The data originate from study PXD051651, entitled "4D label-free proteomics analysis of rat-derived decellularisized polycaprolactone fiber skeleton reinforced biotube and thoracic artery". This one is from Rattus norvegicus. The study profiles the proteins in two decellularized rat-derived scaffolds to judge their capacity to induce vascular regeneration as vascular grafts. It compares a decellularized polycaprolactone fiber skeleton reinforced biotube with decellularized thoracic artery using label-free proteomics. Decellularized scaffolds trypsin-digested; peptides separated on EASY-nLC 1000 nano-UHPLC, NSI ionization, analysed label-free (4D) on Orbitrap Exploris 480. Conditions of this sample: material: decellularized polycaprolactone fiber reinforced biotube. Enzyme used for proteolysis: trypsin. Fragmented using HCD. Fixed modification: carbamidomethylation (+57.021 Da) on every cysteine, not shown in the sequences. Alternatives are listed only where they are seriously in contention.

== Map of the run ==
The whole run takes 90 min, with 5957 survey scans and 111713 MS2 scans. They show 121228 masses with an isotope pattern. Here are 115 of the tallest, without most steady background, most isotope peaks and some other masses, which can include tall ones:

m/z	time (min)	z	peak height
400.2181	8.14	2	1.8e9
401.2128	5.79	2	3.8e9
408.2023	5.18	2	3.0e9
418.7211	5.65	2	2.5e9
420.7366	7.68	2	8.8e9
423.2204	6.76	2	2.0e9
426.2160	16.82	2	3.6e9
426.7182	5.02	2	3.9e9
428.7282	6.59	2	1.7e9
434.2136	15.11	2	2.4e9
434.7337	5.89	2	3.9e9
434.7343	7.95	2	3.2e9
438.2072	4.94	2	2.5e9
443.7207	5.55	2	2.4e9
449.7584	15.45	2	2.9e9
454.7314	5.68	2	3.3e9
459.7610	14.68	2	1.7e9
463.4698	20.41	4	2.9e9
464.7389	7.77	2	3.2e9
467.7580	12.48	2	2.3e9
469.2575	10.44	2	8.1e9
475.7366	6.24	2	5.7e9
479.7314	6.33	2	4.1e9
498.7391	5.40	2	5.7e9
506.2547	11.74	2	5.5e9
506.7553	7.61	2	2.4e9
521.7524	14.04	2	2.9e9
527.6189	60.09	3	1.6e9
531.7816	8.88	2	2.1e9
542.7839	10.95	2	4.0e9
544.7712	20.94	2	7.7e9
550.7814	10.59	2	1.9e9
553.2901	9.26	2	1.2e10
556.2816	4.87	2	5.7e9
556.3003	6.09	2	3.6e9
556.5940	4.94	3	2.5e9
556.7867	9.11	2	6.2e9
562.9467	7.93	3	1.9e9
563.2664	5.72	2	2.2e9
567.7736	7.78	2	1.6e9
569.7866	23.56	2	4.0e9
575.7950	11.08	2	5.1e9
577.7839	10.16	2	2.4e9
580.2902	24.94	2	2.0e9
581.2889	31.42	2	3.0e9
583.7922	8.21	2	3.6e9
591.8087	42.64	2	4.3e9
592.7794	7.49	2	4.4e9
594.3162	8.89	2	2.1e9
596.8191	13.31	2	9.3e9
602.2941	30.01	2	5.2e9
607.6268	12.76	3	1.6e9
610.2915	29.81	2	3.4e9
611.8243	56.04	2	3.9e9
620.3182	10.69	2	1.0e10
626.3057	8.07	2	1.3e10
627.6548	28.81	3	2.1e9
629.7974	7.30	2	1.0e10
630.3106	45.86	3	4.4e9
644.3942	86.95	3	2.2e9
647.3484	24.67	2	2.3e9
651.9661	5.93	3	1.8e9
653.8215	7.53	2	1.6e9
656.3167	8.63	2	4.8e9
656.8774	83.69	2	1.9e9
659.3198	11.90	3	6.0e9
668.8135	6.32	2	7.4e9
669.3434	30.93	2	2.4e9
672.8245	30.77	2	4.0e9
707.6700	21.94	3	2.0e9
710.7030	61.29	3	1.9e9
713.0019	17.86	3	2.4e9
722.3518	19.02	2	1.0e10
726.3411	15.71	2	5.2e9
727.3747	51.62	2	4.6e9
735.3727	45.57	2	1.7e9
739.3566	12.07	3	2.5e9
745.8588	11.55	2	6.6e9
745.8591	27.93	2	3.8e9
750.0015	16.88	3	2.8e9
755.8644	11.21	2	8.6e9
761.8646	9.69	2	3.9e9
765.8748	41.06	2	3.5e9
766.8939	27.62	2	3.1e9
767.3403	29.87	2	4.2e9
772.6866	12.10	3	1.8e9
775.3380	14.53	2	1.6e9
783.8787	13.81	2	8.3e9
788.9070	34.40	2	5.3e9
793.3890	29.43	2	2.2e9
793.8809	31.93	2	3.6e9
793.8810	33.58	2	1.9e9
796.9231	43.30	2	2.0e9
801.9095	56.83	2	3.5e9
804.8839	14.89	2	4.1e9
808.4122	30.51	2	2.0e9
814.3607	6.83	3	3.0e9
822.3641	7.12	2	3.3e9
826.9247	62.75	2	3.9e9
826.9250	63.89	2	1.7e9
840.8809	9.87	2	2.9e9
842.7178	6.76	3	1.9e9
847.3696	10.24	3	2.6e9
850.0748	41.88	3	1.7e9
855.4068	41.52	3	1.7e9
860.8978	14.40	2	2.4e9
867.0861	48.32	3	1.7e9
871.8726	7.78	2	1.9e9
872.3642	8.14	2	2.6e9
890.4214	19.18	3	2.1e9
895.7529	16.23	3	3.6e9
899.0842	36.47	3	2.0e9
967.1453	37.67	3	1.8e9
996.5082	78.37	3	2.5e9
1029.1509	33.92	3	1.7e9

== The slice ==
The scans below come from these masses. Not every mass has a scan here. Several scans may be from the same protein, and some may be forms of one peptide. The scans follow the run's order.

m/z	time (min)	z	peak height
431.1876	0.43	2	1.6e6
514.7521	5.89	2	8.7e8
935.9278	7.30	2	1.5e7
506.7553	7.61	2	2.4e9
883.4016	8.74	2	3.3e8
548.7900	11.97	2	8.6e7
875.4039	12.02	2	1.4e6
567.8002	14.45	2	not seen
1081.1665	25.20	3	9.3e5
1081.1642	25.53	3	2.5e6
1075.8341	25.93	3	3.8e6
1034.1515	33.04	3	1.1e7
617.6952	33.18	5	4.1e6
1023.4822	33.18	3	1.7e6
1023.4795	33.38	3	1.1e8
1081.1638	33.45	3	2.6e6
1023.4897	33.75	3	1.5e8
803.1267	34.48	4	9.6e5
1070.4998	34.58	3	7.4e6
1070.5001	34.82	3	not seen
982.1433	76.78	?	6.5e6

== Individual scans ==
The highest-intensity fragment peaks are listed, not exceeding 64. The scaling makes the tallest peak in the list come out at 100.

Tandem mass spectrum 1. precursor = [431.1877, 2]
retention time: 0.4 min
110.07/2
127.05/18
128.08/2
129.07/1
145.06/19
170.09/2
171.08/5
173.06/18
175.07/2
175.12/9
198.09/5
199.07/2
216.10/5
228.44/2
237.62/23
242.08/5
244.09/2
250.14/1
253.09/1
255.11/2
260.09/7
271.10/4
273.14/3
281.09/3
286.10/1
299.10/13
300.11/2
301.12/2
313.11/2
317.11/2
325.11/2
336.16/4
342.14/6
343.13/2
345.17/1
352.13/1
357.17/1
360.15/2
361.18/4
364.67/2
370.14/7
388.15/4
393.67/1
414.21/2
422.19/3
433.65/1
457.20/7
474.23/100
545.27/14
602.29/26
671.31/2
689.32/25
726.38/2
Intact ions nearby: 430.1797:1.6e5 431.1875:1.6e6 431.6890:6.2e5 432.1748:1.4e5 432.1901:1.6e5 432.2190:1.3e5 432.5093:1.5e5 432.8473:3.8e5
ID: GDSGAP(ox)GER (0.90)
Annotation: 129.07 -> internal GA; 145.06 -> a2; 171.08 -> internal P(ox)G; 173.06 -> b2; 175.12 -> y1; 198.09 -> internal SGA-H2O; 216.10 -> internal SGA; 237.62 -> y4 2+; 242.08 -> b3-H2O; 260.09 -> b3; 273.14 -> y5 2+; 299.10 -> b4-H2O; 317.11 -> b4; 336.16 -> y7-H2O 2+; 345.17 -> y7 2+; 360.15 -> a5; 361.18 -> y3; 370.14 -> b5-H2O; 388.15 -> b5; 393.67 -> y8-H2O 2+; 422.19 -> prec-H2O 2+; 457.20 -> y4-NH3; 474.23 -> y4; 545.27 -> y5; 602.29 -> y6; 671.31 -> y7-H2O; 689.32 -> y7

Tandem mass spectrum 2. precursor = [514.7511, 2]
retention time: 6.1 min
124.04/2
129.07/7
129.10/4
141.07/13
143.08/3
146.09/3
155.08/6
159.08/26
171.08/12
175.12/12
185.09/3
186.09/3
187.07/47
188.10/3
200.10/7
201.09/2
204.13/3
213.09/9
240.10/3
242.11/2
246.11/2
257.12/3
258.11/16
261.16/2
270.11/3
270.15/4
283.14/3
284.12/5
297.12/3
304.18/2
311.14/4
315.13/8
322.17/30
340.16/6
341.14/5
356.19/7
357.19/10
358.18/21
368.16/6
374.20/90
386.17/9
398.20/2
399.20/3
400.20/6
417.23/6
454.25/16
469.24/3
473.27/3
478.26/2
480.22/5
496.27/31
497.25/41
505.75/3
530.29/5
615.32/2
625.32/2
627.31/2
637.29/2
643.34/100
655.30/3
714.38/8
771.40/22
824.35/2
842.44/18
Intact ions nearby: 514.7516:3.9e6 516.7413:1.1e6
ID: GEAGAP(ox)GVP(ox)GGK (0.90)
Annotation: 129.07 -> internal AG; 129.10 -> y1-H2O; 143.08 -> internal P(ox)G-CO; 159.08 -> a2; 171.08 -> internal P(ox)G; 185.09 -> internal AP(ox); 187.07 -> b2; 200.10 -> internal AGA; 201.09 -> internal EA; 204.13 -> y2; 240.10 -> b3-H2O; 242.11 -> internal GAP(ox); 258.11 -> b3; 261.16 -> y3; 270.15 -> internal P(ox)GV; 297.12 -> b4-H2O; 315.13 -> b4; 322.17 -> y7 2+; 356.19 -> y4-H2O; 368.16 -> b5-H2O; 374.20 -> y4; 386.17 -> b5; 473.27 -> y5; 505.75 -> prec-H2O 2+; 530.29 -> y6; 627.31 -> a8; 637.29 -> b8-H2O; 643.34 -> y7; 655.30 -> b8; 714.38 -> y8; 771.40 -> y9; 842.44 -> y10

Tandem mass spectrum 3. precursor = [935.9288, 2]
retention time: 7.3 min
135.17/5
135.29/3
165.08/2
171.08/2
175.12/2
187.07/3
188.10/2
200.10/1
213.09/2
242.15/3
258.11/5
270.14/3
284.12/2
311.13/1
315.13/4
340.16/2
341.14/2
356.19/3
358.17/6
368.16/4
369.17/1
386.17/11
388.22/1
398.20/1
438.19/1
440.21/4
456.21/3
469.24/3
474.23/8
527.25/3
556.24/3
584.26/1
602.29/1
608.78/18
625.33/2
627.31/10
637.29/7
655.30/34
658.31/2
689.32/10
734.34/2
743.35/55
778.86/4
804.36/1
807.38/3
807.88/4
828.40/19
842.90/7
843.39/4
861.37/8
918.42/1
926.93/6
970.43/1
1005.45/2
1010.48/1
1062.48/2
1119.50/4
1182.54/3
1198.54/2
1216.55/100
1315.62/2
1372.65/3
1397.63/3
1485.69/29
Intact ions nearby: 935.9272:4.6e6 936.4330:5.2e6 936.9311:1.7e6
Compared with scan 2, the neutral mass is about 842.36 Da heavier. Recurring here: that scan's b2, b3, b4, b5 and b8. Moved by the same mass, divided by the ion's charge: that scan's y4 to 1216.55 (y13 here), y5 to 1315.62 (y14 here), y6 to 1372.65 (y15 here), y7 to 1485.69 (y16 here), y7 2+ to 743.35 (y16 2+ here).
ID: GEAGAP(ox)GVP(ox)GGKGDSGAP(ox)GER (0.75) / something else (0.25)
Annotation: 171.08 -> internal P(ox)G; 175.12 -> y1; 187.07 -> b2; 200.10 -> internal AGA; 258.11 -> b3; 270.14 -> internal P(ox)GV; 315.13 -> b4; 356.19 -> internal P(ox)GGK; 358.17 -> a5; 368.16 -> b5-H2O; 386.17 -> b5; 440.21 -> internal P(ox)GVP(ox)G; 474.23 -> y4; 556.24 -> b7; 602.29 -> y6; 608.78 -> y13 2+; 627.31 -> a8; 637.29 -> b8-H2O; 655.30 -> b8; 658.31 -> y14 2+; 689.32 -> y7; 734.34 -> y16-H2O 2+; 743.35 -> y16 2+; 778.86 -> y17 2+; 807.38 -> y18 2+; 807.88 -> y18 2+ 13C; 842.90 -> y19 2+; 861.37 -> y9; 926.93 -> prec-H2O 2+; 1010.48 -> b12; 1182.54 -> b14; 1198.54 -> y13-H2O; 1216.55 -> y13; 1315.62 -> y14; 1372.65 -> y15; 1397.63 -> b17; 1485.69 -> y16

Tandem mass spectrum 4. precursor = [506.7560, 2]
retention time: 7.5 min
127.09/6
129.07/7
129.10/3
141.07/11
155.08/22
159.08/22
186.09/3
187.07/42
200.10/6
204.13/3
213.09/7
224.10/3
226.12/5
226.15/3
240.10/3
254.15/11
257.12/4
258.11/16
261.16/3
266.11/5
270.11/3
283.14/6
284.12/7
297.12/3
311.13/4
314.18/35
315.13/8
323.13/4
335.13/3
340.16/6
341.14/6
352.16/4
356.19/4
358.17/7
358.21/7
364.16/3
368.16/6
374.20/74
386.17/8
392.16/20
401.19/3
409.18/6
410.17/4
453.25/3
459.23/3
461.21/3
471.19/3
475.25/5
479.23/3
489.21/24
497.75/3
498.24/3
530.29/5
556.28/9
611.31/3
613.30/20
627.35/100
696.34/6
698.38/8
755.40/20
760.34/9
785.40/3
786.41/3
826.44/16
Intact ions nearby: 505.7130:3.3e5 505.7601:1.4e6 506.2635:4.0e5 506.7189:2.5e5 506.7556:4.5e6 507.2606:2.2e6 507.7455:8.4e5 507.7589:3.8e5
Compared with scan 2, the neutral mass is about 15.99 Da lighter. Shared peaks include that scan's b2, b3, b4, b5, y2, y3, y4 and y6. Shifted by that mass, divided by the ion's charge: that scan's y7 to 627.35, y7 2+ to 314.18, y8 to 698.38, y9 to 755.40, y10 to 826.44.
ID: GEAGAPGVP(ox)GGK (0.75) / something else (0.25)
Annotation: 127.09 -> internal PG-CO; 129.07 -> internal AG; 129.10 -> y1-H2O; 155.08 -> internal PG; 159.08 -> a2; 187.07 -> b2; 200.10 -> internal AGA; 204.13 -> y2; 226.12 -> internal GAP; 240.10 -> b3-H2O; 254.15 -> internal PGV; 258.11 -> b3; 261.16 -> y3; 283.14 -> internal GAPG; 297.12 -> b4-H2O; 314.18 -> y7 2+; 315.13 -> b4; 356.19 -> y4-H2O; 358.17 -> a5; 368.16 -> b5-H2O; 374.20 -> y4; 386.17 -> b5; 497.75 -> prec-H2O 2+; 498.24 -> prec-NH3 2+; 530.29 -> y6; 627.35 -> y7; 698.38 -> y8; 755.40 -> y9; 826.44 -> y10

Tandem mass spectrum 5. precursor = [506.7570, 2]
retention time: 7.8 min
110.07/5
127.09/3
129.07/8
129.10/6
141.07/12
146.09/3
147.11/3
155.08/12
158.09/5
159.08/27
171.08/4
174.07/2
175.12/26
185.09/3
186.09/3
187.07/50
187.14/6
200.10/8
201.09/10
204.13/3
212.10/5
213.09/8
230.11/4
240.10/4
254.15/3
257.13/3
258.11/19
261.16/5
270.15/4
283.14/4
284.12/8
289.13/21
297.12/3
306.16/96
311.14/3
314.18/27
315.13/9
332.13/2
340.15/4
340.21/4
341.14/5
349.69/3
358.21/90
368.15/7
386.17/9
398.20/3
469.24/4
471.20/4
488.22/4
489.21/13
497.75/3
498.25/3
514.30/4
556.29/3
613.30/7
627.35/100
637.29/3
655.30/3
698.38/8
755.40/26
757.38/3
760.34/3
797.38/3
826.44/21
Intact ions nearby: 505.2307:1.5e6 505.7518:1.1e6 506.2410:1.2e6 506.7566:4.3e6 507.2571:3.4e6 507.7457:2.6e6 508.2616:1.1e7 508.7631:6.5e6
Compared with scan 2, the neutral mass is about 15.99 Da lighter. Shared peaks include that scan's b2, b3, b4, b5, b8, y2 and y3. Moved by the same mass, divided by the ion's charge: that scan's y4 to 358.21, y6 to 514.30, y7 to 627.35, y7 2+ to 314.18, y8 to 698.38.
ID: GEAGAP(ox)GVPGGK (0.90)
Annotation: 127.09 -> internal PG-CO; 129.07 -> internal AG; 129.10 -> y1-H2O; 147.11 -> y1; 155.08 -> internal PG; 159.08 -> a2; 171.08 -> internal P(ox)G; 185.09 -> internal AP(ox); 187.07 -> b2; 200.10 -> internal AGA; 201.09 -> internal EA; 204.13 -> y2; 212.10 -> internal PGG; 230.11 -> a3; 240.10 -> b3-H2O; 254.15 -> internal GVP; 258.11 -> b3; 261.16 -> y3; 270.15 -> internal P(ox)GV; 297.12 -> b4-H2O; 314.18 -> y7 2+; 315.13 -> b4; 349.69 -> y8 2+; 358.21 -> y4; 368.15 -> b5-H2O; 386.17 -> b5; 469.24 -> y11-H2O 2+; 497.75 -> prec-H2O 2+; 498.25 -> prec-H2O 2+ 13C; 514.30 -> y6; 627.35 -> y7; 637.29 -> b8-H2O; 655.30 -> b8; 698.38 -> y8; 755.40 -> y9; 826.44 -> y10

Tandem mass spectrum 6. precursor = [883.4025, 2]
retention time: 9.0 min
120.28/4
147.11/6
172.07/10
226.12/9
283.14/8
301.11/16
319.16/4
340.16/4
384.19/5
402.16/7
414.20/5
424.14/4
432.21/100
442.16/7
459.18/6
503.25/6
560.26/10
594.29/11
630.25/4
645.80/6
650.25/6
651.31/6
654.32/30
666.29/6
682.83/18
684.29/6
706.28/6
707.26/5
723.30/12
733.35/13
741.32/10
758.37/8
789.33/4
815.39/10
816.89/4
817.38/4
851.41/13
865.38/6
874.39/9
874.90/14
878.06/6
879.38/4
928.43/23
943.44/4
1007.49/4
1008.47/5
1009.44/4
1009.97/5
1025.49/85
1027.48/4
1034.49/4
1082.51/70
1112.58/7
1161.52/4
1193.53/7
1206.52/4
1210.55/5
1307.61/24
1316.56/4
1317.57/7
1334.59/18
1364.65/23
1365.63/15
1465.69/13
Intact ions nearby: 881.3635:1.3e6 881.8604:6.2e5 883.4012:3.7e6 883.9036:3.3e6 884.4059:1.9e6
ID: NGETGPQGPP(ox)GPTGAP(ox)GDK (0.90)
Annotation: 147.11 -> y1; 172.07 -> b2; 226.12 -> internal PQ; 283.14 -> internal GPQ; 301.11 -> b3; 319.16 -> y3; 340.16 -> internal GPQG; 384.19 -> internal TGPQ; 402.16 -> b4; 414.20 -> y4-H2O; 432.21 -> y4; 442.16 -> b5-NH3; 459.18 -> b5; 503.25 -> y5; 560.26 -> y6; 645.80 -> y14-NH3 2+; 654.32 -> y14 2+; 666.29 -> b7-H2O; 682.83 -> y15 2+; 684.29 -> b7; 723.30 -> b8-H2O; 733.35 -> y16 2+; 741.32 -> b8; 758.37 -> y8; 815.39 -> y9; 817.38 -> y18-H2O 2+; 874.39 -> prec-H2O 2+; 874.90 -> prec-NH3 2+; 928.43 -> y10; 1007.49 -> y11-H2O; 1008.47 -> y11-NH3; 1025.49 -> y11; 1082.51 -> y12; 1206.52 -> b13; 1307.61 -> y14; 1317.57 -> b15-NH3; 1334.59 -> b15; 1364.65 -> y15; 1465.69 -> y16

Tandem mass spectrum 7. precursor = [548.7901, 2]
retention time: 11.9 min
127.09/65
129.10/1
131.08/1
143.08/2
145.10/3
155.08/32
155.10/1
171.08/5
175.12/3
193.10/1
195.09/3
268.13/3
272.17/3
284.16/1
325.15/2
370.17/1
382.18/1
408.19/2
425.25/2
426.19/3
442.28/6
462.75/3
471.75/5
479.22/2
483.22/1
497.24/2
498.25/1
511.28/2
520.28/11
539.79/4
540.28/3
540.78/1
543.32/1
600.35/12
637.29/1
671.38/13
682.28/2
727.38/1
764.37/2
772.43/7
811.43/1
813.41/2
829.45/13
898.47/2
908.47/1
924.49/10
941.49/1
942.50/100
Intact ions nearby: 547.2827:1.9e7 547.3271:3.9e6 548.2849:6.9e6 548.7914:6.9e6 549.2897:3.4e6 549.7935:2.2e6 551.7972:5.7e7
ID: GPP(ox)GTAGTPGLR (0.90)
Annotation: 127.09 -> a2; 143.08 -> internal P(ox)G-CO; 155.08 -> b2; 171.08 -> internal P(ox)G; 175.12 -> y1; 268.13 -> b3; 325.15 -> b4; 408.19 -> b5-H2O; 425.25 -> y4-NH3; 426.19 -> b5; 442.28 -> y4; 462.75 -> y10-H2O 2+; 471.75 -> y10 2+; 479.22 -> b6-H2O; 497.24 -> b6; 511.28 -> y11-H2O 2+; 520.28 -> y11 2+; 539.79 -> prec-H2O 2+; 540.28 -> prec-NH3 2+; 543.32 -> y5; 600.35 -> y6; 637.29 -> b8-H2O; 671.38 -> y7; 772.43 -> y8; 829.45 -> y9; 924.49 -> y10-H2O; 942.50 -> y10

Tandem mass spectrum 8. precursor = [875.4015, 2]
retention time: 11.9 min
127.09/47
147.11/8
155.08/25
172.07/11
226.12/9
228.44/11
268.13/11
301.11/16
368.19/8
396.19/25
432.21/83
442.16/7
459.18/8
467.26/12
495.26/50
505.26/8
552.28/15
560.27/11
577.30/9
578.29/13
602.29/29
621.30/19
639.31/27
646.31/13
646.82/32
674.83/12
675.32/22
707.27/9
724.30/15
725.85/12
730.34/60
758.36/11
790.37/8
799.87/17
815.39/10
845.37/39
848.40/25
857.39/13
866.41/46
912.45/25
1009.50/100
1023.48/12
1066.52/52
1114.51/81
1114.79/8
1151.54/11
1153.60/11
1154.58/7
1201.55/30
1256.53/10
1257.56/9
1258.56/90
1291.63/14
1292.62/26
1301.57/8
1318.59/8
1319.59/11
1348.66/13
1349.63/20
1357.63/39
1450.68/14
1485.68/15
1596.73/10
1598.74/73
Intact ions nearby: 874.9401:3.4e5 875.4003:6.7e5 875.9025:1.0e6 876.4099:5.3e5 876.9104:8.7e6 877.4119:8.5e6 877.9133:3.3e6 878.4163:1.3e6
Compared with scan 6, this peptide measures about 16.00 Da lighter. Shared peaks include scan 6's b2, b3, b5, y1, y4, y6, y8 and y9. Moved by the same mass: scan 6's b15 to 1318.59, y10 to 912.45, y11 to 1009.50, y12 to 1066.52, y14 to 1291.63.
ID: NGETGPQGPPGPTGAP(ox)GDK (0.70) / something else (0.30)
Annotation: 147.11 -> y1; 172.07 -> b2; 301.11 -> b3; 432.21 -> y4; 442.16 -> b5-NH3; 459.18 -> b5; 505.26 -> y11 2+; 560.27 -> y6; 646.31 -> y14 2+; 674.83 -> y15 2+; 724.30 -> b8-NH3; 758.36 -> y8; 815.39 -> y9; 866.41 -> prec-H2O 2+; 912.45 -> y10; 1009.50 -> y11; 1066.52 -> y12; 1291.63 -> y14; 1301.57 -> b15-NH3; 1318.59 -> b15; 1319.59 -> b15 13C; 1348.66 -> y15

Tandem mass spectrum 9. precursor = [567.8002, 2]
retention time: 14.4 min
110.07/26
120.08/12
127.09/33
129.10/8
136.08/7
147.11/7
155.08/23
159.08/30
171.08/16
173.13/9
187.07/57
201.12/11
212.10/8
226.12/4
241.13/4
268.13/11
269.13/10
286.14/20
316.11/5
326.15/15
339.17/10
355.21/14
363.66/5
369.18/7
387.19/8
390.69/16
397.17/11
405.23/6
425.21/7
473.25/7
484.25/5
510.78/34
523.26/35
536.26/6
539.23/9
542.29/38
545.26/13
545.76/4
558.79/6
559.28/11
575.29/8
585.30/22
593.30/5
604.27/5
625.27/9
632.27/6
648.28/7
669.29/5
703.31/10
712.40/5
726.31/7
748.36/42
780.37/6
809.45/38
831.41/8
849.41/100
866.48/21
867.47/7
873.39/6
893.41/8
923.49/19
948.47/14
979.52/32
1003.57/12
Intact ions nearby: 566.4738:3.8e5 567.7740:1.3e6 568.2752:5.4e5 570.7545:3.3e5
ID: GGPGGPGLP(ox)GPAGK (0.70) / something else (0.30)
Annotation: 129.10 -> y1-H2O; 147.11 -> y1; 212.10 -> b3; 226.12 -> internal GPA; 241.13 -> a4; 268.13 -> internal P(ox)GP; 269.13 -> b4; 326.15 -> b5; 339.17 -> internal P(ox)GPA; 405.23 -> y9 2+; 510.78 -> y12 2+; 542.29 -> y6; 558.79 -> prec-H2O 2+; 559.28 -> prec-NH3 2+; 575.29 -> b8-H2O; 593.30 -> b8; 712.40 -> y8; 809.45 -> y9; 866.48 -> y10; 923.49 -> y11

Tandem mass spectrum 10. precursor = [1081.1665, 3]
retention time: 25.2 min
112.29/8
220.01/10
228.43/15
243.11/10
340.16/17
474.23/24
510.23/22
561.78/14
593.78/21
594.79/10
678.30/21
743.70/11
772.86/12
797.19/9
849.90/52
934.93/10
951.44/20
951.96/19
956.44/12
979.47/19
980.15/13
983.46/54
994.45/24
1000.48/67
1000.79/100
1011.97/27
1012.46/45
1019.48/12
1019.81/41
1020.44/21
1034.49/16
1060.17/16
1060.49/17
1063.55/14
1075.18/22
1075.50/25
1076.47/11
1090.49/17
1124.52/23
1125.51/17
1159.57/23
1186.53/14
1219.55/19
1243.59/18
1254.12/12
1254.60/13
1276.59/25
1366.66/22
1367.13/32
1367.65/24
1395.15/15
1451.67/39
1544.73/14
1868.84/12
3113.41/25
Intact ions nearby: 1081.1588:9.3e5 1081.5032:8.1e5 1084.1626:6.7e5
ID: GGAGPP(ox)GP(ox)EGGKGPAGPP(ox)GP(ox)PGTSGPP(ox)GLQGM(ox)P(ox)GER (0.20) / GGAGPP(ox)GP(ox)EGGKGPAGPP(ox)GPP(ox)GTSGP(ox)PGLQGM(ox)P(ox)GER (0.20) / something else (0.60)
Annotation, assuming the first: 243.11 -> b4; 340.16 -> b5; 474.23 -> y4; 510.23 -> b7; 561.78 -> y11-CH4SO 2+; 593.78 -> y11 2+; 678.30 -> y6; 849.90 -> y17 2+; 934.93 -> y19 2+; 956.44 -> b23 2+; 983.46 -> y20 2+; 994.45 -> b12; 1011.97 -> y21 2+; 1019.48 -> b25-H2O 2+; 1075.18 -> prec-H2O 3+; 1075.50 -> prec-NH3 3+; 1124.52 -> y24 2+; 1186.53 -> y11; 1219.55 -> b15; 1243.59 -> y12; 1276.59 -> b16; 1366.66 -> y29 2+; 1367.65 -> y14-CH4SO; 1395.15 -> y30 2+; 1451.67 -> y31 2+; 1868.84 -> y19

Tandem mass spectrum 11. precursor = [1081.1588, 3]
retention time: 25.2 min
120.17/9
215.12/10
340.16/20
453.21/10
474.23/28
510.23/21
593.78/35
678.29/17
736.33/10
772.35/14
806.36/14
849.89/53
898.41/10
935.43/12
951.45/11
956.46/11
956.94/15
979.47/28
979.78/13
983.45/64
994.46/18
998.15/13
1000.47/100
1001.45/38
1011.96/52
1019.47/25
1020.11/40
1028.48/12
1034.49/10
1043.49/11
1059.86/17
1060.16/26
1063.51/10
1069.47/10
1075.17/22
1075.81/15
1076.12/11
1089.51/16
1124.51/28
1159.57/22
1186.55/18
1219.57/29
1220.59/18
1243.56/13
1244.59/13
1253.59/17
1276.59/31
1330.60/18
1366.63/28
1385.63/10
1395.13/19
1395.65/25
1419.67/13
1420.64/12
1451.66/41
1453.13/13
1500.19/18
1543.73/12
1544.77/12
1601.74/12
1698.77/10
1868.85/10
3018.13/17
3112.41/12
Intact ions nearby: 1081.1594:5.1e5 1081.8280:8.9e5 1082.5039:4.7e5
ID: GGAGPP(ox)GPEGGKGP(ox)AGPP(ox)GPP(ox)GTSGPP(ox)GLQGM(ox)P(ox)GER (0.30) / GGAGPP(ox)GP(ox)EGGKGPAGPP(ox)GPP(ox)GTSGPP(ox)GLQGM(ox)P(ox)GER (0.10) / something else (0.60)
Annotation, assuming the first: 340.16 -> b5; 453.21 -> b6; 474.23 -> y4; 510.23 -> b7; 593.78 -> y11 2+; 678.29 -> y6; 736.33 -> b9; 772.35 -> b19 2+; 806.36 -> y7; 849.89 -> y17 2+; 951.45 -> y20-CH4SO 2+; 956.46 -> b23 2+; 983.45 -> y20 2+; 1011.96 -> y21 2+; 1019.47 -> b25-H2O 2+; 1028.48 -> b25 2+; 1075.17 -> prec-H2O 3+; 1089.51 -> y10; 1124.51 -> b27-H2O 2+; 1186.55 -> y11; 1219.57 -> b15; 1243.56 -> y12; 1244.59 -> y27-H2O 2+; 1253.59 -> y27 2+; 1276.59 -> b16; 1330.60 -> y13; 1366.63 -> y29 2+; 1395.13 -> y30 2+; 1419.67 -> y31-CH4SO 2+; 1451.66 -> y31 2+; 1500.19 -> y32 2+; 1543.73 -> b19; 1601.74 -> y16; 1698.77 -> y17; 1868.85 -> y19

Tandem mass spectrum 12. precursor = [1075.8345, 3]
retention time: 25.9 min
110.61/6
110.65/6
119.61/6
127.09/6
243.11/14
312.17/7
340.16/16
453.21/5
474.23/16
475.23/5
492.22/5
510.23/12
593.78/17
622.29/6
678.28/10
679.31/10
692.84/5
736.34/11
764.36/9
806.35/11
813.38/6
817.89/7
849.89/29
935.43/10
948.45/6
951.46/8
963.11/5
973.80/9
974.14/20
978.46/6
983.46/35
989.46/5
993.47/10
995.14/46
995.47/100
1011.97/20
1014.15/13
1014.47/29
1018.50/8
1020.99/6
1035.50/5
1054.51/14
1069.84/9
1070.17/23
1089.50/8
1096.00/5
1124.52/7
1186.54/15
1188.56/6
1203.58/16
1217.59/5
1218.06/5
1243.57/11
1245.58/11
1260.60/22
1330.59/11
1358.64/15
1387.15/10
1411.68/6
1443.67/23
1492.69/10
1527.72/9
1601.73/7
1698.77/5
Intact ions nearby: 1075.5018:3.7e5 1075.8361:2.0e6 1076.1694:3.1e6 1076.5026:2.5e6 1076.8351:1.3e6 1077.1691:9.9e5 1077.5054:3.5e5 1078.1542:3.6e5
ID: GGAGPP(ox)GPEGGKGPAGPP(ox)GPP(ox)GTSGPP(ox)GLQGM(ox)P(ox)GER (0.70) / something else (0.30)
Annotation: 243.11 -> b4; 312.17 -> a5; 340.16 -> b5; 453.21 -> b6; 474.23 -> y4; 492.22 -> b7-H2O; 510.23 -> b7; 593.78 -> y11 2+; 622.29 -> y12 2+; 678.28 -> y6; 736.34 -> b9; 764.36 -> b19 2+; 806.35 -> y7; 817.89 -> y17-CH4SO 2+; 849.89 -> y17 2+; 948.45 -> b23 2+; 951.46 -> y20-CH4SO 2+; 978.46 -> b12; 983.46 -> y20 2+; 1011.97 -> y21 2+; 1035.50 -> b13; 1054.51 -> prec-CH4SO 3+; 1069.84 -> prec-H2O 3+; 1070.17 -> prec-NH3 3+; 1089.50 -> y10; 1096.00 -> y23 2+; 1124.52 -> y24 2+; 1186.54 -> y11; 1188.56 -> y25 2+; 1203.58 -> b15; 1243.57 -> y12; 1245.58 -> y27 2+; 1260.60 -> b16; 1330.59 -> y13; 1358.64 -> y29 2+; 1387.15 -> y30 2+; 1411.68 -> y31-CH4SO 2+; 1443.67 -> y31 2+; 1527.72 -> b19; 1601.73 -> y16; 1698.77 -> y17

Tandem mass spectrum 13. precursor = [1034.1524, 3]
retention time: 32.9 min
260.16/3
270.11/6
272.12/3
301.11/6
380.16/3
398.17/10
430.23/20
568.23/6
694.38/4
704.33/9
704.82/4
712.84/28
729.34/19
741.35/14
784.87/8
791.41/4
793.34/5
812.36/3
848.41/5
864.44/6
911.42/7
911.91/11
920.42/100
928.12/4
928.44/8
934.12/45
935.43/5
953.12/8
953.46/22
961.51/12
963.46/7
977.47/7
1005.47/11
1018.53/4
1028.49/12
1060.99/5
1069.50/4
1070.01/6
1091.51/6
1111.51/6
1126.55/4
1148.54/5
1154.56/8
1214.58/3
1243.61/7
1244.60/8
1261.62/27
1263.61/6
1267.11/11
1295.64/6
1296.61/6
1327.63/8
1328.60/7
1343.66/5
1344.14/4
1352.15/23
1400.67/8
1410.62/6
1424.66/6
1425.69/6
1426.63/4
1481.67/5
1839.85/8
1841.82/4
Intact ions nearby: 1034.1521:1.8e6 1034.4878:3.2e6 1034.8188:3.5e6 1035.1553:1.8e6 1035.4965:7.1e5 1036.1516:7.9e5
ID: GDAGPP(ox)GPQGLQGIP(ox)GTSGPP(ox)GENGKP(ox)GEP(ox)GP(ox)K (0.75) / something else (0.25)
Annotation: 260.16 -> y2; 272.12 -> internal P(ox)GT; 301.11 -> b4; 380.16 -> b5-H2O; 398.17 -> b5; 430.23 -> y4; 568.23 -> b7; 704.33 -> y14-NH3 2+; 712.84 -> y14 2+; 729.34 -> y7; 741.35 -> y15 2+; 784.87 -> y16 2+; 793.34 -> b9; 911.42 -> y19-H2O 2+; 911.91 -> y19-NH3 2+; 920.42 -> y19 2+; 953.12 -> y30 3+; 953.46 -> y30 3+ 13C; 963.46 -> b11; 1005.47 -> y21 2+; 1028.49 -> y10; 1060.99 -> y22-NH3 2+; 1069.50 -> y22 2+; 1091.51 -> b12; 1148.54 -> b13; 1154.56 -> y24 2+; 1214.58 -> y12; 1243.61 -> b14-H2O; 1244.60 -> b14-NH3; 1261.62 -> b14; 1267.11 -> y26 2+; 1295.64 -> y27 2+; 1327.63 -> y13; 1352.15 -> y28 2+; 1400.67 -> y29 2+; 1424.66 -> y14; 1481.67 -> y15; 1839.85 -> y19

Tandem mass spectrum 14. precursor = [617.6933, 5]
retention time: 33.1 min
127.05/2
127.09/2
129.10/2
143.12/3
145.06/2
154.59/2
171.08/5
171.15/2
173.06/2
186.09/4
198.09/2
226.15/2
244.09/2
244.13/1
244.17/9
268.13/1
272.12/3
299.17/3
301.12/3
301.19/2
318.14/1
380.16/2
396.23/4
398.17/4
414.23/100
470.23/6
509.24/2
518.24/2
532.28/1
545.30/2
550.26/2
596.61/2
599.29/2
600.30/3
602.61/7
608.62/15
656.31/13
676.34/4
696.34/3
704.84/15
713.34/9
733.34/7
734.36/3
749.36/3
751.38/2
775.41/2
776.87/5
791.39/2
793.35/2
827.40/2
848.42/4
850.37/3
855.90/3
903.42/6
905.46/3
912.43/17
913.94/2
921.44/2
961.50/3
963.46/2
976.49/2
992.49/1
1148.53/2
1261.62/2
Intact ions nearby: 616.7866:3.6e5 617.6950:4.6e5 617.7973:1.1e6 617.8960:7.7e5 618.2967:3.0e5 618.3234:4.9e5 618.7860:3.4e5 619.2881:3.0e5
ID: GDAGPP(ox)GPQGLQGIP(ox)GTSGPP(ox)GENGKP(ox)GEP(ox)GPK (0.65) / something else (0.35)
Annotation: 129.10 -> y1-H2O; 145.06 -> a2; 171.08 -> internal P(ox)G; 173.06 -> b2; 186.09 -> internal QG; 226.15 -> y2-H2O; 244.09 -> b3; 244.17 -> y2; 268.13 -> internal GPP(ox); 272.12 -> internal P(ox)GT; 299.17 -> internal QGL; 301.12 -> b4; 301.19 -> y3; 380.16 -> b5-H2O; 398.17 -> b5; 414.23 -> y4; 470.23 -> y14 3+; 518.24 -> y16 3+; 550.26 -> internal PP(ox)GPQG; 600.30 -> y6; 608.62 -> y19 3+; 656.31 -> y13 2+; 704.84 -> y14 2+; 713.34 -> y7; 733.34 -> y15 2+; 776.87 -> y16 2+; 793.35 -> b9; 827.40 -> y17 2+; 850.37 -> b10; 855.90 -> y18 2+; 903.42 -> y19-H2O 2+; 912.43 -> y19 2+; 963.46 -> b11; 1148.53 -> b13; 1261.62 -> b14

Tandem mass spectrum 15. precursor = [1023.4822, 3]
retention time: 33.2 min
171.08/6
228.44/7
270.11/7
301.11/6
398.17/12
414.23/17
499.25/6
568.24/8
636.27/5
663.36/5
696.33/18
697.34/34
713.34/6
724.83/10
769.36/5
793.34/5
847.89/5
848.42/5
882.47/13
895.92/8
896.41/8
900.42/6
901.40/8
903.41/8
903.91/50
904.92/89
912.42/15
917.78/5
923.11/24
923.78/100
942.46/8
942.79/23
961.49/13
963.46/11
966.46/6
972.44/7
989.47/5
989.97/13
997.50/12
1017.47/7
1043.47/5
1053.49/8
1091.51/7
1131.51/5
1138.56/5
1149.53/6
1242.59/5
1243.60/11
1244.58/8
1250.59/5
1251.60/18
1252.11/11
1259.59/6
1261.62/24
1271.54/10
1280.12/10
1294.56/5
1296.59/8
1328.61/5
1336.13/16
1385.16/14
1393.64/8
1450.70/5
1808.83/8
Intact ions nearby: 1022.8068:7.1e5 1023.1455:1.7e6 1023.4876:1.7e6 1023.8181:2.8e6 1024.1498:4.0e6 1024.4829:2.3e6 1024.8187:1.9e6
ID: GDAGPP(ox)GPQGLQGIP(ox)GTSGPPGENGKP(ox)GEP(ox)GPK (0.20) / GDAGPP(ox)GPQGLQGIPGTSGPP(ox)GENGKP(ox)GEP(ox)GPK (0.10) / GDAGPP(ox)GPQGLQGIP(ox)GTSGPP(ox)GENGKPGEP(ox)GPK (0.05) / something else (0.65)
Annotation, assuming the first: 301.11 -> b4; 398.17 -> b5; 414.23 -> y4; 568.24 -> b7; 696.33 -> y7-NH3; 713.34 -> y7; 793.34 -> b9; 847.89 -> y18 2+; 895.92 -> y19-NH3 2+; 942.46 -> y30 3+; 942.79 -> y30 3+ 13C; 963.46 -> b11; 989.47 -> y21 2+; 1017.47 -> prec-H2O 3+; 1053.49 -> y22 2+; 1091.51 -> b12; 1131.51 -> b13-NH3; 1138.56 -> y24 2+; 1242.59 -> y26-NH3 2+; 1243.60 -> b14-H2O; 1244.58 -> b14-NH3; 1261.62 -> b14; 1336.13 -> y28 2+

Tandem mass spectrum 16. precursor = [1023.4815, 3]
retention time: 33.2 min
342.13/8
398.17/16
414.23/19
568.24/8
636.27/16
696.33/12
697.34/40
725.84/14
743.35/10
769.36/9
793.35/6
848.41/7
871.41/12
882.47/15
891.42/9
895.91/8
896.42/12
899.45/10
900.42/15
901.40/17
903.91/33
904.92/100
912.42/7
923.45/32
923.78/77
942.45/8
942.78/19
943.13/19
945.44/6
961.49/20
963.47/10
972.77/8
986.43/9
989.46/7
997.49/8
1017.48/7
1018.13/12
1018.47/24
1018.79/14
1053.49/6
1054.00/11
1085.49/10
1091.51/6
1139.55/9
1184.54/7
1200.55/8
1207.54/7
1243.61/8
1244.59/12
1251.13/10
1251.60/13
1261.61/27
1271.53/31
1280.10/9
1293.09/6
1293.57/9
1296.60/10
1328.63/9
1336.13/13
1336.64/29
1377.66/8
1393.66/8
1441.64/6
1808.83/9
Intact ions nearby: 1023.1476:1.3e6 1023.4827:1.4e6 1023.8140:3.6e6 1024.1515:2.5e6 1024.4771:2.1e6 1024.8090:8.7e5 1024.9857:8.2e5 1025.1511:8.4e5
ID: GDAGPP(ox)GPQGLQGIP(ox)GTSGPP(ox)GENGKPGEP(ox)GPK (0.30) / something else (0.70)
Annotation: 398.17 -> b5; 414.23 -> y4; 568.24 -> b7; 793.35 -> b9; 882.47 -> y9; 895.91 -> y19-NH3 2+; 945.44 -> b11-H2O; 963.47 -> b11; 989.46 -> y21 2+; 1017.48 -> prec-H2O 3+; 1053.49 -> y22 2+; 1054.00 -> y22 2+ 13C; 1091.51 -> b12; 1243.61 -> b14-H2O; 1244.59 -> b14-NH3; 1251.13 -> y26 2+; 1261.61 -> b14; 1336.13 -> y28 2+; 1336.64 -> y28 2+ 13C

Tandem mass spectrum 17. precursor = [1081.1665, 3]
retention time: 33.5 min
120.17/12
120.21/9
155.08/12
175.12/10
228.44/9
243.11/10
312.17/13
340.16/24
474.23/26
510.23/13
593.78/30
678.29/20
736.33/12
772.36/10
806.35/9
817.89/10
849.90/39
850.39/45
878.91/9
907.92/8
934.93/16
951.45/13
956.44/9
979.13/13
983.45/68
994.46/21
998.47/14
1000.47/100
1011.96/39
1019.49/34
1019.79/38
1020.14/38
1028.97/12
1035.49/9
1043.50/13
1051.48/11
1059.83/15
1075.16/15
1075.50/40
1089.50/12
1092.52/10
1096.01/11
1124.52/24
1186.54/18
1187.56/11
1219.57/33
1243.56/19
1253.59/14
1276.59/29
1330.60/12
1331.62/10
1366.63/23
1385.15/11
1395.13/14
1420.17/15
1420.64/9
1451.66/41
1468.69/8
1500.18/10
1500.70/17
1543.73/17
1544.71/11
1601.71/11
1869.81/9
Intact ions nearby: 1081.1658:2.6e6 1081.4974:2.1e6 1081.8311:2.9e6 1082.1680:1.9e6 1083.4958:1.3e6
ID: GGAGPP(ox)GP(ox)EGGKGPAGPP(ox)GPP(ox)GTSGPP(ox)GLQGM(ox)P(ox)GER (0.50) / GGAGPP(ox)GPEGGKGP(ox)AGPP(ox)GPP(ox)GTSGPP(ox)GLQGM(ox)P(ox)GER (0.25) / something else (0.25)
Annotation, assuming the first: 155.08 -> internal GP; 175.12 -> y1; 243.11 -> b4; 312.17 -> a5; 340.16 -> b5; 474.23 -> y4; 510.23 -> b7; 593.78 -> y11 2+; 678.29 -> y6; 736.33 -> y15-NH3 2+; 772.36 -> b19 2+; 806.35 -> y7; 817.89 -> y17-CH4SO 2+; 849.90 -> y17 2+; 934.93 -> y19 2+; 951.45 -> y20-CH4SO 2+; 956.44 -> b23 2+; 983.45 -> y20 2+; 994.46 -> b12; 1011.96 -> y21 2+; 1051.48 -> b13; 1059.83 -> prec-CH4SO 3+; 1075.16 -> prec-H2O 3+; 1075.50 -> prec-NH3 3+; 1089.50 -> y10; 1092.52 -> y24-CH4SO 2+; 1096.01 -> y23 2+; 1124.52 -> y24 2+; 1186.54 -> y11; 1219.57 -> b15; 1243.56 -> y12; 1276.59 -> b16; 1330.60 -> y13; 1366.63 -> y29 2+; 1395.13 -> y30 2+; 1451.66 -> y31 2+; 1468.69 -> b18-H2O; 1500.18 -> y32 2+; 1543.73 -> b19; 1601.71 -> y16

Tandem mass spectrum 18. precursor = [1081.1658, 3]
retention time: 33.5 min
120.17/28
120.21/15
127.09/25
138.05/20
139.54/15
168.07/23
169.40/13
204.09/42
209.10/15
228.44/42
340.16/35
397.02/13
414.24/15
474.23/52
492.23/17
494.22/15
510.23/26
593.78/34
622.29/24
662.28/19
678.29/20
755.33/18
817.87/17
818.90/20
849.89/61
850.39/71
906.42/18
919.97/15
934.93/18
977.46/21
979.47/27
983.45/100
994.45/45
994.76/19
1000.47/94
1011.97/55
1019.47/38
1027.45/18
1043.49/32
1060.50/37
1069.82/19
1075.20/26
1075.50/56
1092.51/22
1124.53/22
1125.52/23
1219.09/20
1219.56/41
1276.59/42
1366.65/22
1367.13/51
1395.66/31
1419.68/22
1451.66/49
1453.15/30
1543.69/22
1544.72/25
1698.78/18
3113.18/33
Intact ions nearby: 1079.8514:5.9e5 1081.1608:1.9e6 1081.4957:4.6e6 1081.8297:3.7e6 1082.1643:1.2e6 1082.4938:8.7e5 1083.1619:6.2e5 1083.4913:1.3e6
ID: GGAGPP(ox)GP(ox)EGGKGPAGPP(ox)GP(ox)PGTSGPP(ox)GLQGM(ox)P(ox)GER (0.15) / GGAGPP(ox)GP(ox)EGGKGPAGPP(ox)GPP(ox)GTSGP(ox)PGLQGM(ox)P(ox)GER (0.15) / something else (0.70)
Annotation, assuming the first: 340.16 -> b5; 474.23 -> y4; 492.23 -> b7-H2O; 510.23 -> b7; 593.78 -> y11 2+; 622.29 -> y12 2+; 678.29 -> y6; 849.89 -> y17 2+; 850.39 -> y17 2+ 13C; 934.93 -> y19 2+; 983.45 -> y20 2+; 994.45 -> b12; 1011.97 -> y21 2+; 1019.47 -> b25-H2O 2+; 1075.50 -> prec-NH3 3+; 1092.51 -> y24-CH4SO 2+; 1124.53 -> y24 2+; 1219.56 -> b15; 1276.59 -> b16; 1366.65 -> y29 2+; 1451.66 -> y31 2+; 1543.69 -> b19; 1698.78 -> y17

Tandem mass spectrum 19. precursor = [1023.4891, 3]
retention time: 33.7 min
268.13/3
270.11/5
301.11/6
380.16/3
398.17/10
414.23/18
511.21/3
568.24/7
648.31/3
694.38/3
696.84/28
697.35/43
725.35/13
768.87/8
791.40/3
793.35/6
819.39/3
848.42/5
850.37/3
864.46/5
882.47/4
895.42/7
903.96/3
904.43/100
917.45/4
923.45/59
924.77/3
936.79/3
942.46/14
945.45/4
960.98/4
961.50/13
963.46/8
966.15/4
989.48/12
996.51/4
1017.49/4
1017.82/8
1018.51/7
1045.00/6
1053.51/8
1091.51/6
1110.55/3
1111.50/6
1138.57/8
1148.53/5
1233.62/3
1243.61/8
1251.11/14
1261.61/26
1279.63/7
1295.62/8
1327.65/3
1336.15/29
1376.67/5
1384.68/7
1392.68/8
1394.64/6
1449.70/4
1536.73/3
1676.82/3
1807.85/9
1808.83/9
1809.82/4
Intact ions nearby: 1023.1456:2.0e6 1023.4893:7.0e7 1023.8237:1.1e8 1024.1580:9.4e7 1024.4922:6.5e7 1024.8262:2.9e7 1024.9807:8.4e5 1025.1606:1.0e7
ID: GDAGPP(ox)GPQGLQGIP(ox)GTSGPP(ox)GENGKPGEP(ox)GPK (0.70) / something else (0.30)
Annotation: 268.13 -> internal GPP(ox); 301.11 -> b4; 380.16 -> b5-H2O; 398.17 -> b5; 414.23 -> y4; 511.21 -> b6; 568.24 -> b7; 648.31 -> y13 2+; 696.84 -> y14 2+; 697.35 -> y7; 725.35 -> y15 2+; 768.87 -> y16 2+; 793.35 -> b9; 819.39 -> y17 2+; 850.37 -> b10; 864.46 -> y9-H2O; 882.47 -> y9; 895.42 -> y19-H2O 2+; 904.43 -> y19 2+; 942.46 -> y30 3+; 945.45 -> b11-H2O; 963.46 -> b11; 989.48 -> y21 2+; 996.51 -> y10; 1017.49 -> prec-H2O 3+; 1017.82 -> prec-NH3 3+; 1045.00 -> y22-NH3 2+; 1053.51 -> y22 2+; 1091.51 -> b12; 1138.57 -> y24 2+; 1148.53 -> b13; 1233.62 -> a14; 1243.61 -> b14-H2O; 1251.11 -> y26 2+; 1261.61 -> b14; 1279.63 -> y27 2+; 1295.62 -> y13; 1327.65 -> y28-NH3 2+; 1336.15 -> y28 2+; 1384.68 -> y29 2+; 1392.68 -> y14; 1449.70 -> y15; 1536.73 -> y16; 1807.85 -> y19

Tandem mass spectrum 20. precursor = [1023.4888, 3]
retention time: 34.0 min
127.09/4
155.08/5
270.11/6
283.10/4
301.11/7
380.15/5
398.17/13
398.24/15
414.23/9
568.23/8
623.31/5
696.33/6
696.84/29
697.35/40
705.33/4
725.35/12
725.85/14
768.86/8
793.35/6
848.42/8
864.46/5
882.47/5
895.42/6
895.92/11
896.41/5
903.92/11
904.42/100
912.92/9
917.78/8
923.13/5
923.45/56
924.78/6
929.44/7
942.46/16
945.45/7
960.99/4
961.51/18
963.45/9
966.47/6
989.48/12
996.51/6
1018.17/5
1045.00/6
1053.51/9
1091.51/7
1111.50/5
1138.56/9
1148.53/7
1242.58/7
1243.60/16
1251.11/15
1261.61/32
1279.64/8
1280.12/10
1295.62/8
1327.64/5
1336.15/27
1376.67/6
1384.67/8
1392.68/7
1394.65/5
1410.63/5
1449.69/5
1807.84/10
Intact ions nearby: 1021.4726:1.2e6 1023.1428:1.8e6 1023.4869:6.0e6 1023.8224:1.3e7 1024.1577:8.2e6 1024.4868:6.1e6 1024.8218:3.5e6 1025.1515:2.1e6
ID: GDAGPP(ox)GPQGLQGIP(ox)GTSGPP(ox)GENGKP(ox)GEPGPK (0.65) / GDAGPP(ox)GPQGLQGIP(ox)GTSGPP(ox)GENGKPGEP(ox)GPK (0.10) / something else (0.25)
Annotation, assuming the first: 127.09 -> internal GP-CO; 155.08 -> internal GP; 283.10 -> b4-H2O; 301.11 -> b4; 380.15 -> b5-H2O; 398.17 -> b5; 398.24 -> y4; 568.23 -> b7; 696.84 -> y14 2+; 697.35 -> y7; 725.35 -> y15 2+; 725.85 -> y15 2+ 13C; 768.86 -> y16 2+; 793.35 -> b9; 864.46 -> y9-H2O; 882.47 -> y9; 895.42 -> y19-H2O 2+; 895.92 -> y19-NH3 2+; 904.42 -> y19 2+; 942.46 -> y30 3+; 945.45 -> b11-H2O; 963.45 -> b11; 989.48 -> y21 2+; 996.51 -> y10; 1045.00 -> y22-NH3 2+; 1053.51 -> y22 2+; 1091.51 -> b12; 1138.56 -> y24 2+; 1148.53 -> b13; 1243.60 -> b14-H2O; 1251.11 -> y26 2+; 1261.61 -> b14; 1279.64 -> y27 2+; 1295.62 -> y13; 1327.64 -> y28-NH3 2+; 1336.15 -> y28 2+; 1392.68 -> y14; 1449.69 -> y15; 1807.84 -> y19

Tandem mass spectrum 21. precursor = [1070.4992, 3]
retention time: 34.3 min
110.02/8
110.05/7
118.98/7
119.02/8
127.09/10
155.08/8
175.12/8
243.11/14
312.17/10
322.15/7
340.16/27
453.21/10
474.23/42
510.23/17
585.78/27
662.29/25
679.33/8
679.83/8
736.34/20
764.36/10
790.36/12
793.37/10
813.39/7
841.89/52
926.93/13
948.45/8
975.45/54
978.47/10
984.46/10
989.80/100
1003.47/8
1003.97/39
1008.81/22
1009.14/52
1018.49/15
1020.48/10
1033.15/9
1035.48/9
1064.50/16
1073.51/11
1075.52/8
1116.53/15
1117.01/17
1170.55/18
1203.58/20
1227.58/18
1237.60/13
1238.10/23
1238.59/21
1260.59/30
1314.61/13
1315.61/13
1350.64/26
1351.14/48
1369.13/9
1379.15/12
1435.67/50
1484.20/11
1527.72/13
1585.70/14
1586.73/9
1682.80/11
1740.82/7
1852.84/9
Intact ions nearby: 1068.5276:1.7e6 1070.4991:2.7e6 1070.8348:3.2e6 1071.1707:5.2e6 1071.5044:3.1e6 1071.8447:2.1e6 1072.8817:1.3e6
ID: GGAGPP(ox)GPEGGKGPAGPP(ox)GPP(ox)GTSGPP(ox)GLQGMP(ox)GER (0.75) / something else (0.25)
Annotation: 127.09 -> internal GP-CO; 155.08 -> internal GP; 175.12 -> y1; 243.11 -> b4; 312.17 -> a5; 322.15 -> b5-H2O; 340.16 -> b5; 453.21 -> b6; 474.23 -> y4; 510.23 -> b7; 585.78 -> y11 2+; 662.29 -> y6; 679.33 -> b17 2+; 679.83 -> b17 2+ 13C; 736.34 -> b9; 764.36 -> b19 2+; 790.36 -> y7; 793.37 -> y16 2+; 841.89 -> y17 2+; 926.93 -> y19 2+; 948.45 -> b23 2+; 975.45 -> y20 2+; 978.47 -> b12; 1003.97 -> y21 2+; 1008.81 -> y33 3+; 1009.14 -> y33 3+ 13C; 1020.48 -> b25 2+; 1035.48 -> b13; 1064.50 -> prec-H2O 3+; 1073.51 -> y10; 1116.53 -> y24 2+; 1117.01 -> b27-NH3 2+; 1170.55 -> y11; 1203.58 -> b15; 1227.58 -> y12; 1237.60 -> y27 2+; 1238.10 -> y27 2+ 13C; 1260.59 -> b16; 1314.61 -> y13; 1315.61 -> y13 13C; 1350.64 -> y29 2+; 1351.14 -> y29 2+ 13C; 1379.15 -> y30 2+; 1435.67 -> y31 2+; 1484.20 -> y32 2+; 1527.72 -> b19; 1585.70 -> y16; 1682.80 -> y17; 1852.84 -> y19

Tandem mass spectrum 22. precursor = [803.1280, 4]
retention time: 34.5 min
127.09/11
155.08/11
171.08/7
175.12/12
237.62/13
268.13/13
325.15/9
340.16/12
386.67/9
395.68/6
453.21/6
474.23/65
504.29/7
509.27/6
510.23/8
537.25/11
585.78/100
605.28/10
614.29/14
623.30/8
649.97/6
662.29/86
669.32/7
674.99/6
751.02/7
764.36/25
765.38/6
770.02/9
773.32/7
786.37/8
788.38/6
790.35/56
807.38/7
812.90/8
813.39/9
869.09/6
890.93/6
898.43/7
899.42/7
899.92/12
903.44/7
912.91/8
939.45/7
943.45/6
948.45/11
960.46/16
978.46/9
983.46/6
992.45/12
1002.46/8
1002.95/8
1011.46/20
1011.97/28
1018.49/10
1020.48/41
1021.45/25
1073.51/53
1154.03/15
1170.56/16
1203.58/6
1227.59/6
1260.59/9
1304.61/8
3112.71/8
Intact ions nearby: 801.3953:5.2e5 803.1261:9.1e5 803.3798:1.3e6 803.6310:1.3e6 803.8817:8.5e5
ID: GGAGPP(ox)GPEGGKGPAGPP(ox)GPP(ox)GTSGPP(ox)GLQGMP(ox)GER (0.70) / something else (0.30)
Annotation: 127.09 -> internal GP-CO; 155.08 -> internal GP; 171.08 -> internal P(ox)G; 175.12 -> y1; 237.62 -> y4 2+; 268.13 -> internal GPP(ox); 325.15 -> internal GPP(ox)G; 340.16 -> b5; 386.67 -> y7-H2O 2+; 395.68 -> y7 2+; 453.21 -> b6; 474.23 -> y4; 509.27 -> internal PP(ox)GLQ; 510.23 -> b7; 537.25 -> y10 2+; 585.78 -> y11 2+; 605.28 -> y5; 614.29 -> y12 2+; 662.29 -> y6; 764.36 -> b19 2+; 773.32 -> y7-NH3; 790.35 -> y7; 812.90 -> b20 2+; 903.44 -> y8; 939.45 -> b23-H2O 2+; 948.45 -> b23 2+; 960.46 -> y9; 978.46 -> b12; 983.46 -> b24-NH3 2+; 1011.46 -> b25-H2O 2+; 1011.97 -> b25-NH3 2+; 1020.48 -> b25 2+; 1073.51 -> y10; 1154.03 -> b28 2+; 1170.56 -> y11; 1203.58 -> b15; 1227.59 -> y12; 1260.59 -> b16

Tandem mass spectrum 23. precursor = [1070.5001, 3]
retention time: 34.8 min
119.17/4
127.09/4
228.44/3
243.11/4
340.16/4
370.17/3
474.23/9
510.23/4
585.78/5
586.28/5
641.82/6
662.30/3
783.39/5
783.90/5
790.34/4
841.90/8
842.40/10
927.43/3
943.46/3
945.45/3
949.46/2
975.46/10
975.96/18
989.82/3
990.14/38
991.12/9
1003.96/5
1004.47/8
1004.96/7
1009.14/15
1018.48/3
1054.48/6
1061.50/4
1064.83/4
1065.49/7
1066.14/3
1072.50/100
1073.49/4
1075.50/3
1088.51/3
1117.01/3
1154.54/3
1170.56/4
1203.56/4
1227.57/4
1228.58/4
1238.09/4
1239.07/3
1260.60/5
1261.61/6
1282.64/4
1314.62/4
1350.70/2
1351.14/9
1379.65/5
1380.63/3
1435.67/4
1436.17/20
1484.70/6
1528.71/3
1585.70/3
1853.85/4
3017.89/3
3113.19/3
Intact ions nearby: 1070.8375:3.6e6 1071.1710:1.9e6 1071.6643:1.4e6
ID: GGAGPP(ox)GPEGGKGPAGPP(ox)GPP(ox)GTSGPP(ox)GLQGMP(ox)GER (0.35) / something else (0.65)
Annotation: 243.11 -> b4; 340.16 -> b5; 474.23 -> y4; 510.23 -> b7; 585.78 -> y11 2+; 586.28 -> y11 2+ 13C; 662.30 -> y6; 790.34 -> y7; 841.90 -> y17 2+; 842.40 -> y17 2+ 13C; 975.46 -> y20 2+; 975.96 -> y20 2+ 13C; 1003.96 -> y21 2+; 1004.47 -> y21 2+ 13C; 1064.83 -> prec-NH3 3+; 1073.49 -> y10; 1117.01 -> b27-NH3 2+; 1170.56 -> y11; 1203.56 -> b15; 1227.57 -> y12; 1228.58 -> y27-H2O 2+; 1260.60 -> b16; 1261.61 -> b16 13C; 1314.62 -> y13; 1435.67 -> y31 2+; 1585.70 -> y16

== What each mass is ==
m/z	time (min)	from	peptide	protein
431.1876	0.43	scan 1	GDSGAP(ox)GER	Col3a1
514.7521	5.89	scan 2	GEAGAP(ox)GVP(ox)GGK	Col3a1
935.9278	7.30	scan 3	GEAGAP(ox)GVP(ox)GGKGDSGAP(ox)GER (uncertain)	Col3a1, if the peptide is right
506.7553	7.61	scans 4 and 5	GEAGAP(ox)GVPGGK	Col3a1
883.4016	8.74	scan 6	NGETGPQGPP(ox)GPTGAP(ox)GDK	Col3a1
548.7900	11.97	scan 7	GPP(ox)GTAGTPGLR	Col3a1
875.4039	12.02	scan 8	NGETGPQGPPGPTGAP(ox)GDK (uncertain)	Col3a1, if the peptide is right
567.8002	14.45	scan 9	GGPGGPGLP(ox)GPAGK (uncertain)	Col3a1, if the peptide is right
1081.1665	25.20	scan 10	GGAGPP(ox)GP(ox)EGGKGPAGPP(ox)GP(ox)PGTSGPP(ox)GLQGM(ox)P(ox)GER (only a guess)	Col3a1, if the peptide is right
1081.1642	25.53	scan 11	GGAGPP(ox)GPEGGKGP(ox)AGPP(ox)GPP(ox)GTSGPP(ox)GLQGM(ox)P(ox)GER (only a guess)	Col3a1, if the peptide is right
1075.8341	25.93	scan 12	GGAGPP(ox)GPEGGKGPAGPP(ox)GPP(ox)GTSGPP(ox)GLQGM(ox)P(ox)GER (uncertain)	Col3a1, if the peptide is right
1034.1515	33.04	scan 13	GDAGPP(ox)GPQGLQGIP(ox)GTSGPP(ox)GENGKP(ox)GEP(ox)GP(ox)K (uncertain)	Col3a1, if the peptide is right
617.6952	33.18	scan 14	GDAGPP(ox)GPQGLQGIP(ox)GTSGPP(ox)GENGKP(ox)GEP(ox)GPK (uncertain)	Col3a1, if the peptide is right
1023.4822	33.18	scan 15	GDAGPP(ox)GPQGLQGIP(ox)GTSGPPGENGKP(ox)GEP(ox)GPK (only a guess)	Col3a1, if the peptide is right
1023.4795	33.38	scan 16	GDAGPP(ox)GPQGLQGIP(ox)GTSGPP(ox)GENGKPGEP(ox)GPK (only a guess)	Col3a1, if the peptide is right
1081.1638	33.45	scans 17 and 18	GGAGPP(ox)GP(ox)EGGKGPAGPP(ox)GPP(ox)GTSGPP(ox)GLQGM(ox)P(ox)GER (only a guess)	Col3a1, if the peptide is right
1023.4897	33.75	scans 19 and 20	GDAGPP(ox)GPQGLQGIP(ox)GTSGPP(ox)GENGKPGEP(ox)GPK (uncertain)	Col3a1, if the peptide is right
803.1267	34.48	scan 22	GGAGPP(ox)GPEGGKGPAGPP(ox)GPP(ox)GTSGPP(ox)GLQGMP(ox)GER (uncertain)	Col3a1, if the peptide is right
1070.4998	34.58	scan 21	GGAGPP(ox)GPEGGKGPAGPP(ox)GPP(ox)GTSGPP(ox)GLQGMP(ox)GER (uncertain)	Col3a1, if the peptide is right
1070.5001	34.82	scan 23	GGAGPP(ox)GPEGGKGPAGPP(ox)GPP(ox)GTSGPP(ox)GLQGMP(ox)GER (only a guess)	Col3a1, if the peptide is right
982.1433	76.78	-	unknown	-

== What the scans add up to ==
- Scans 1, 2, 5, 6 and 7: 4 peptides of Collagen alpha-1(III) chain (Col3a1, P13941). These scans cover residues 610-628 and 662-694 of its 1463 residues. Scans 3, 4, 8, 9, 10, 11, 12, 13, 14, 15, 16, 17, 18, 19, 20, 21, 22 and 23 may belong here too.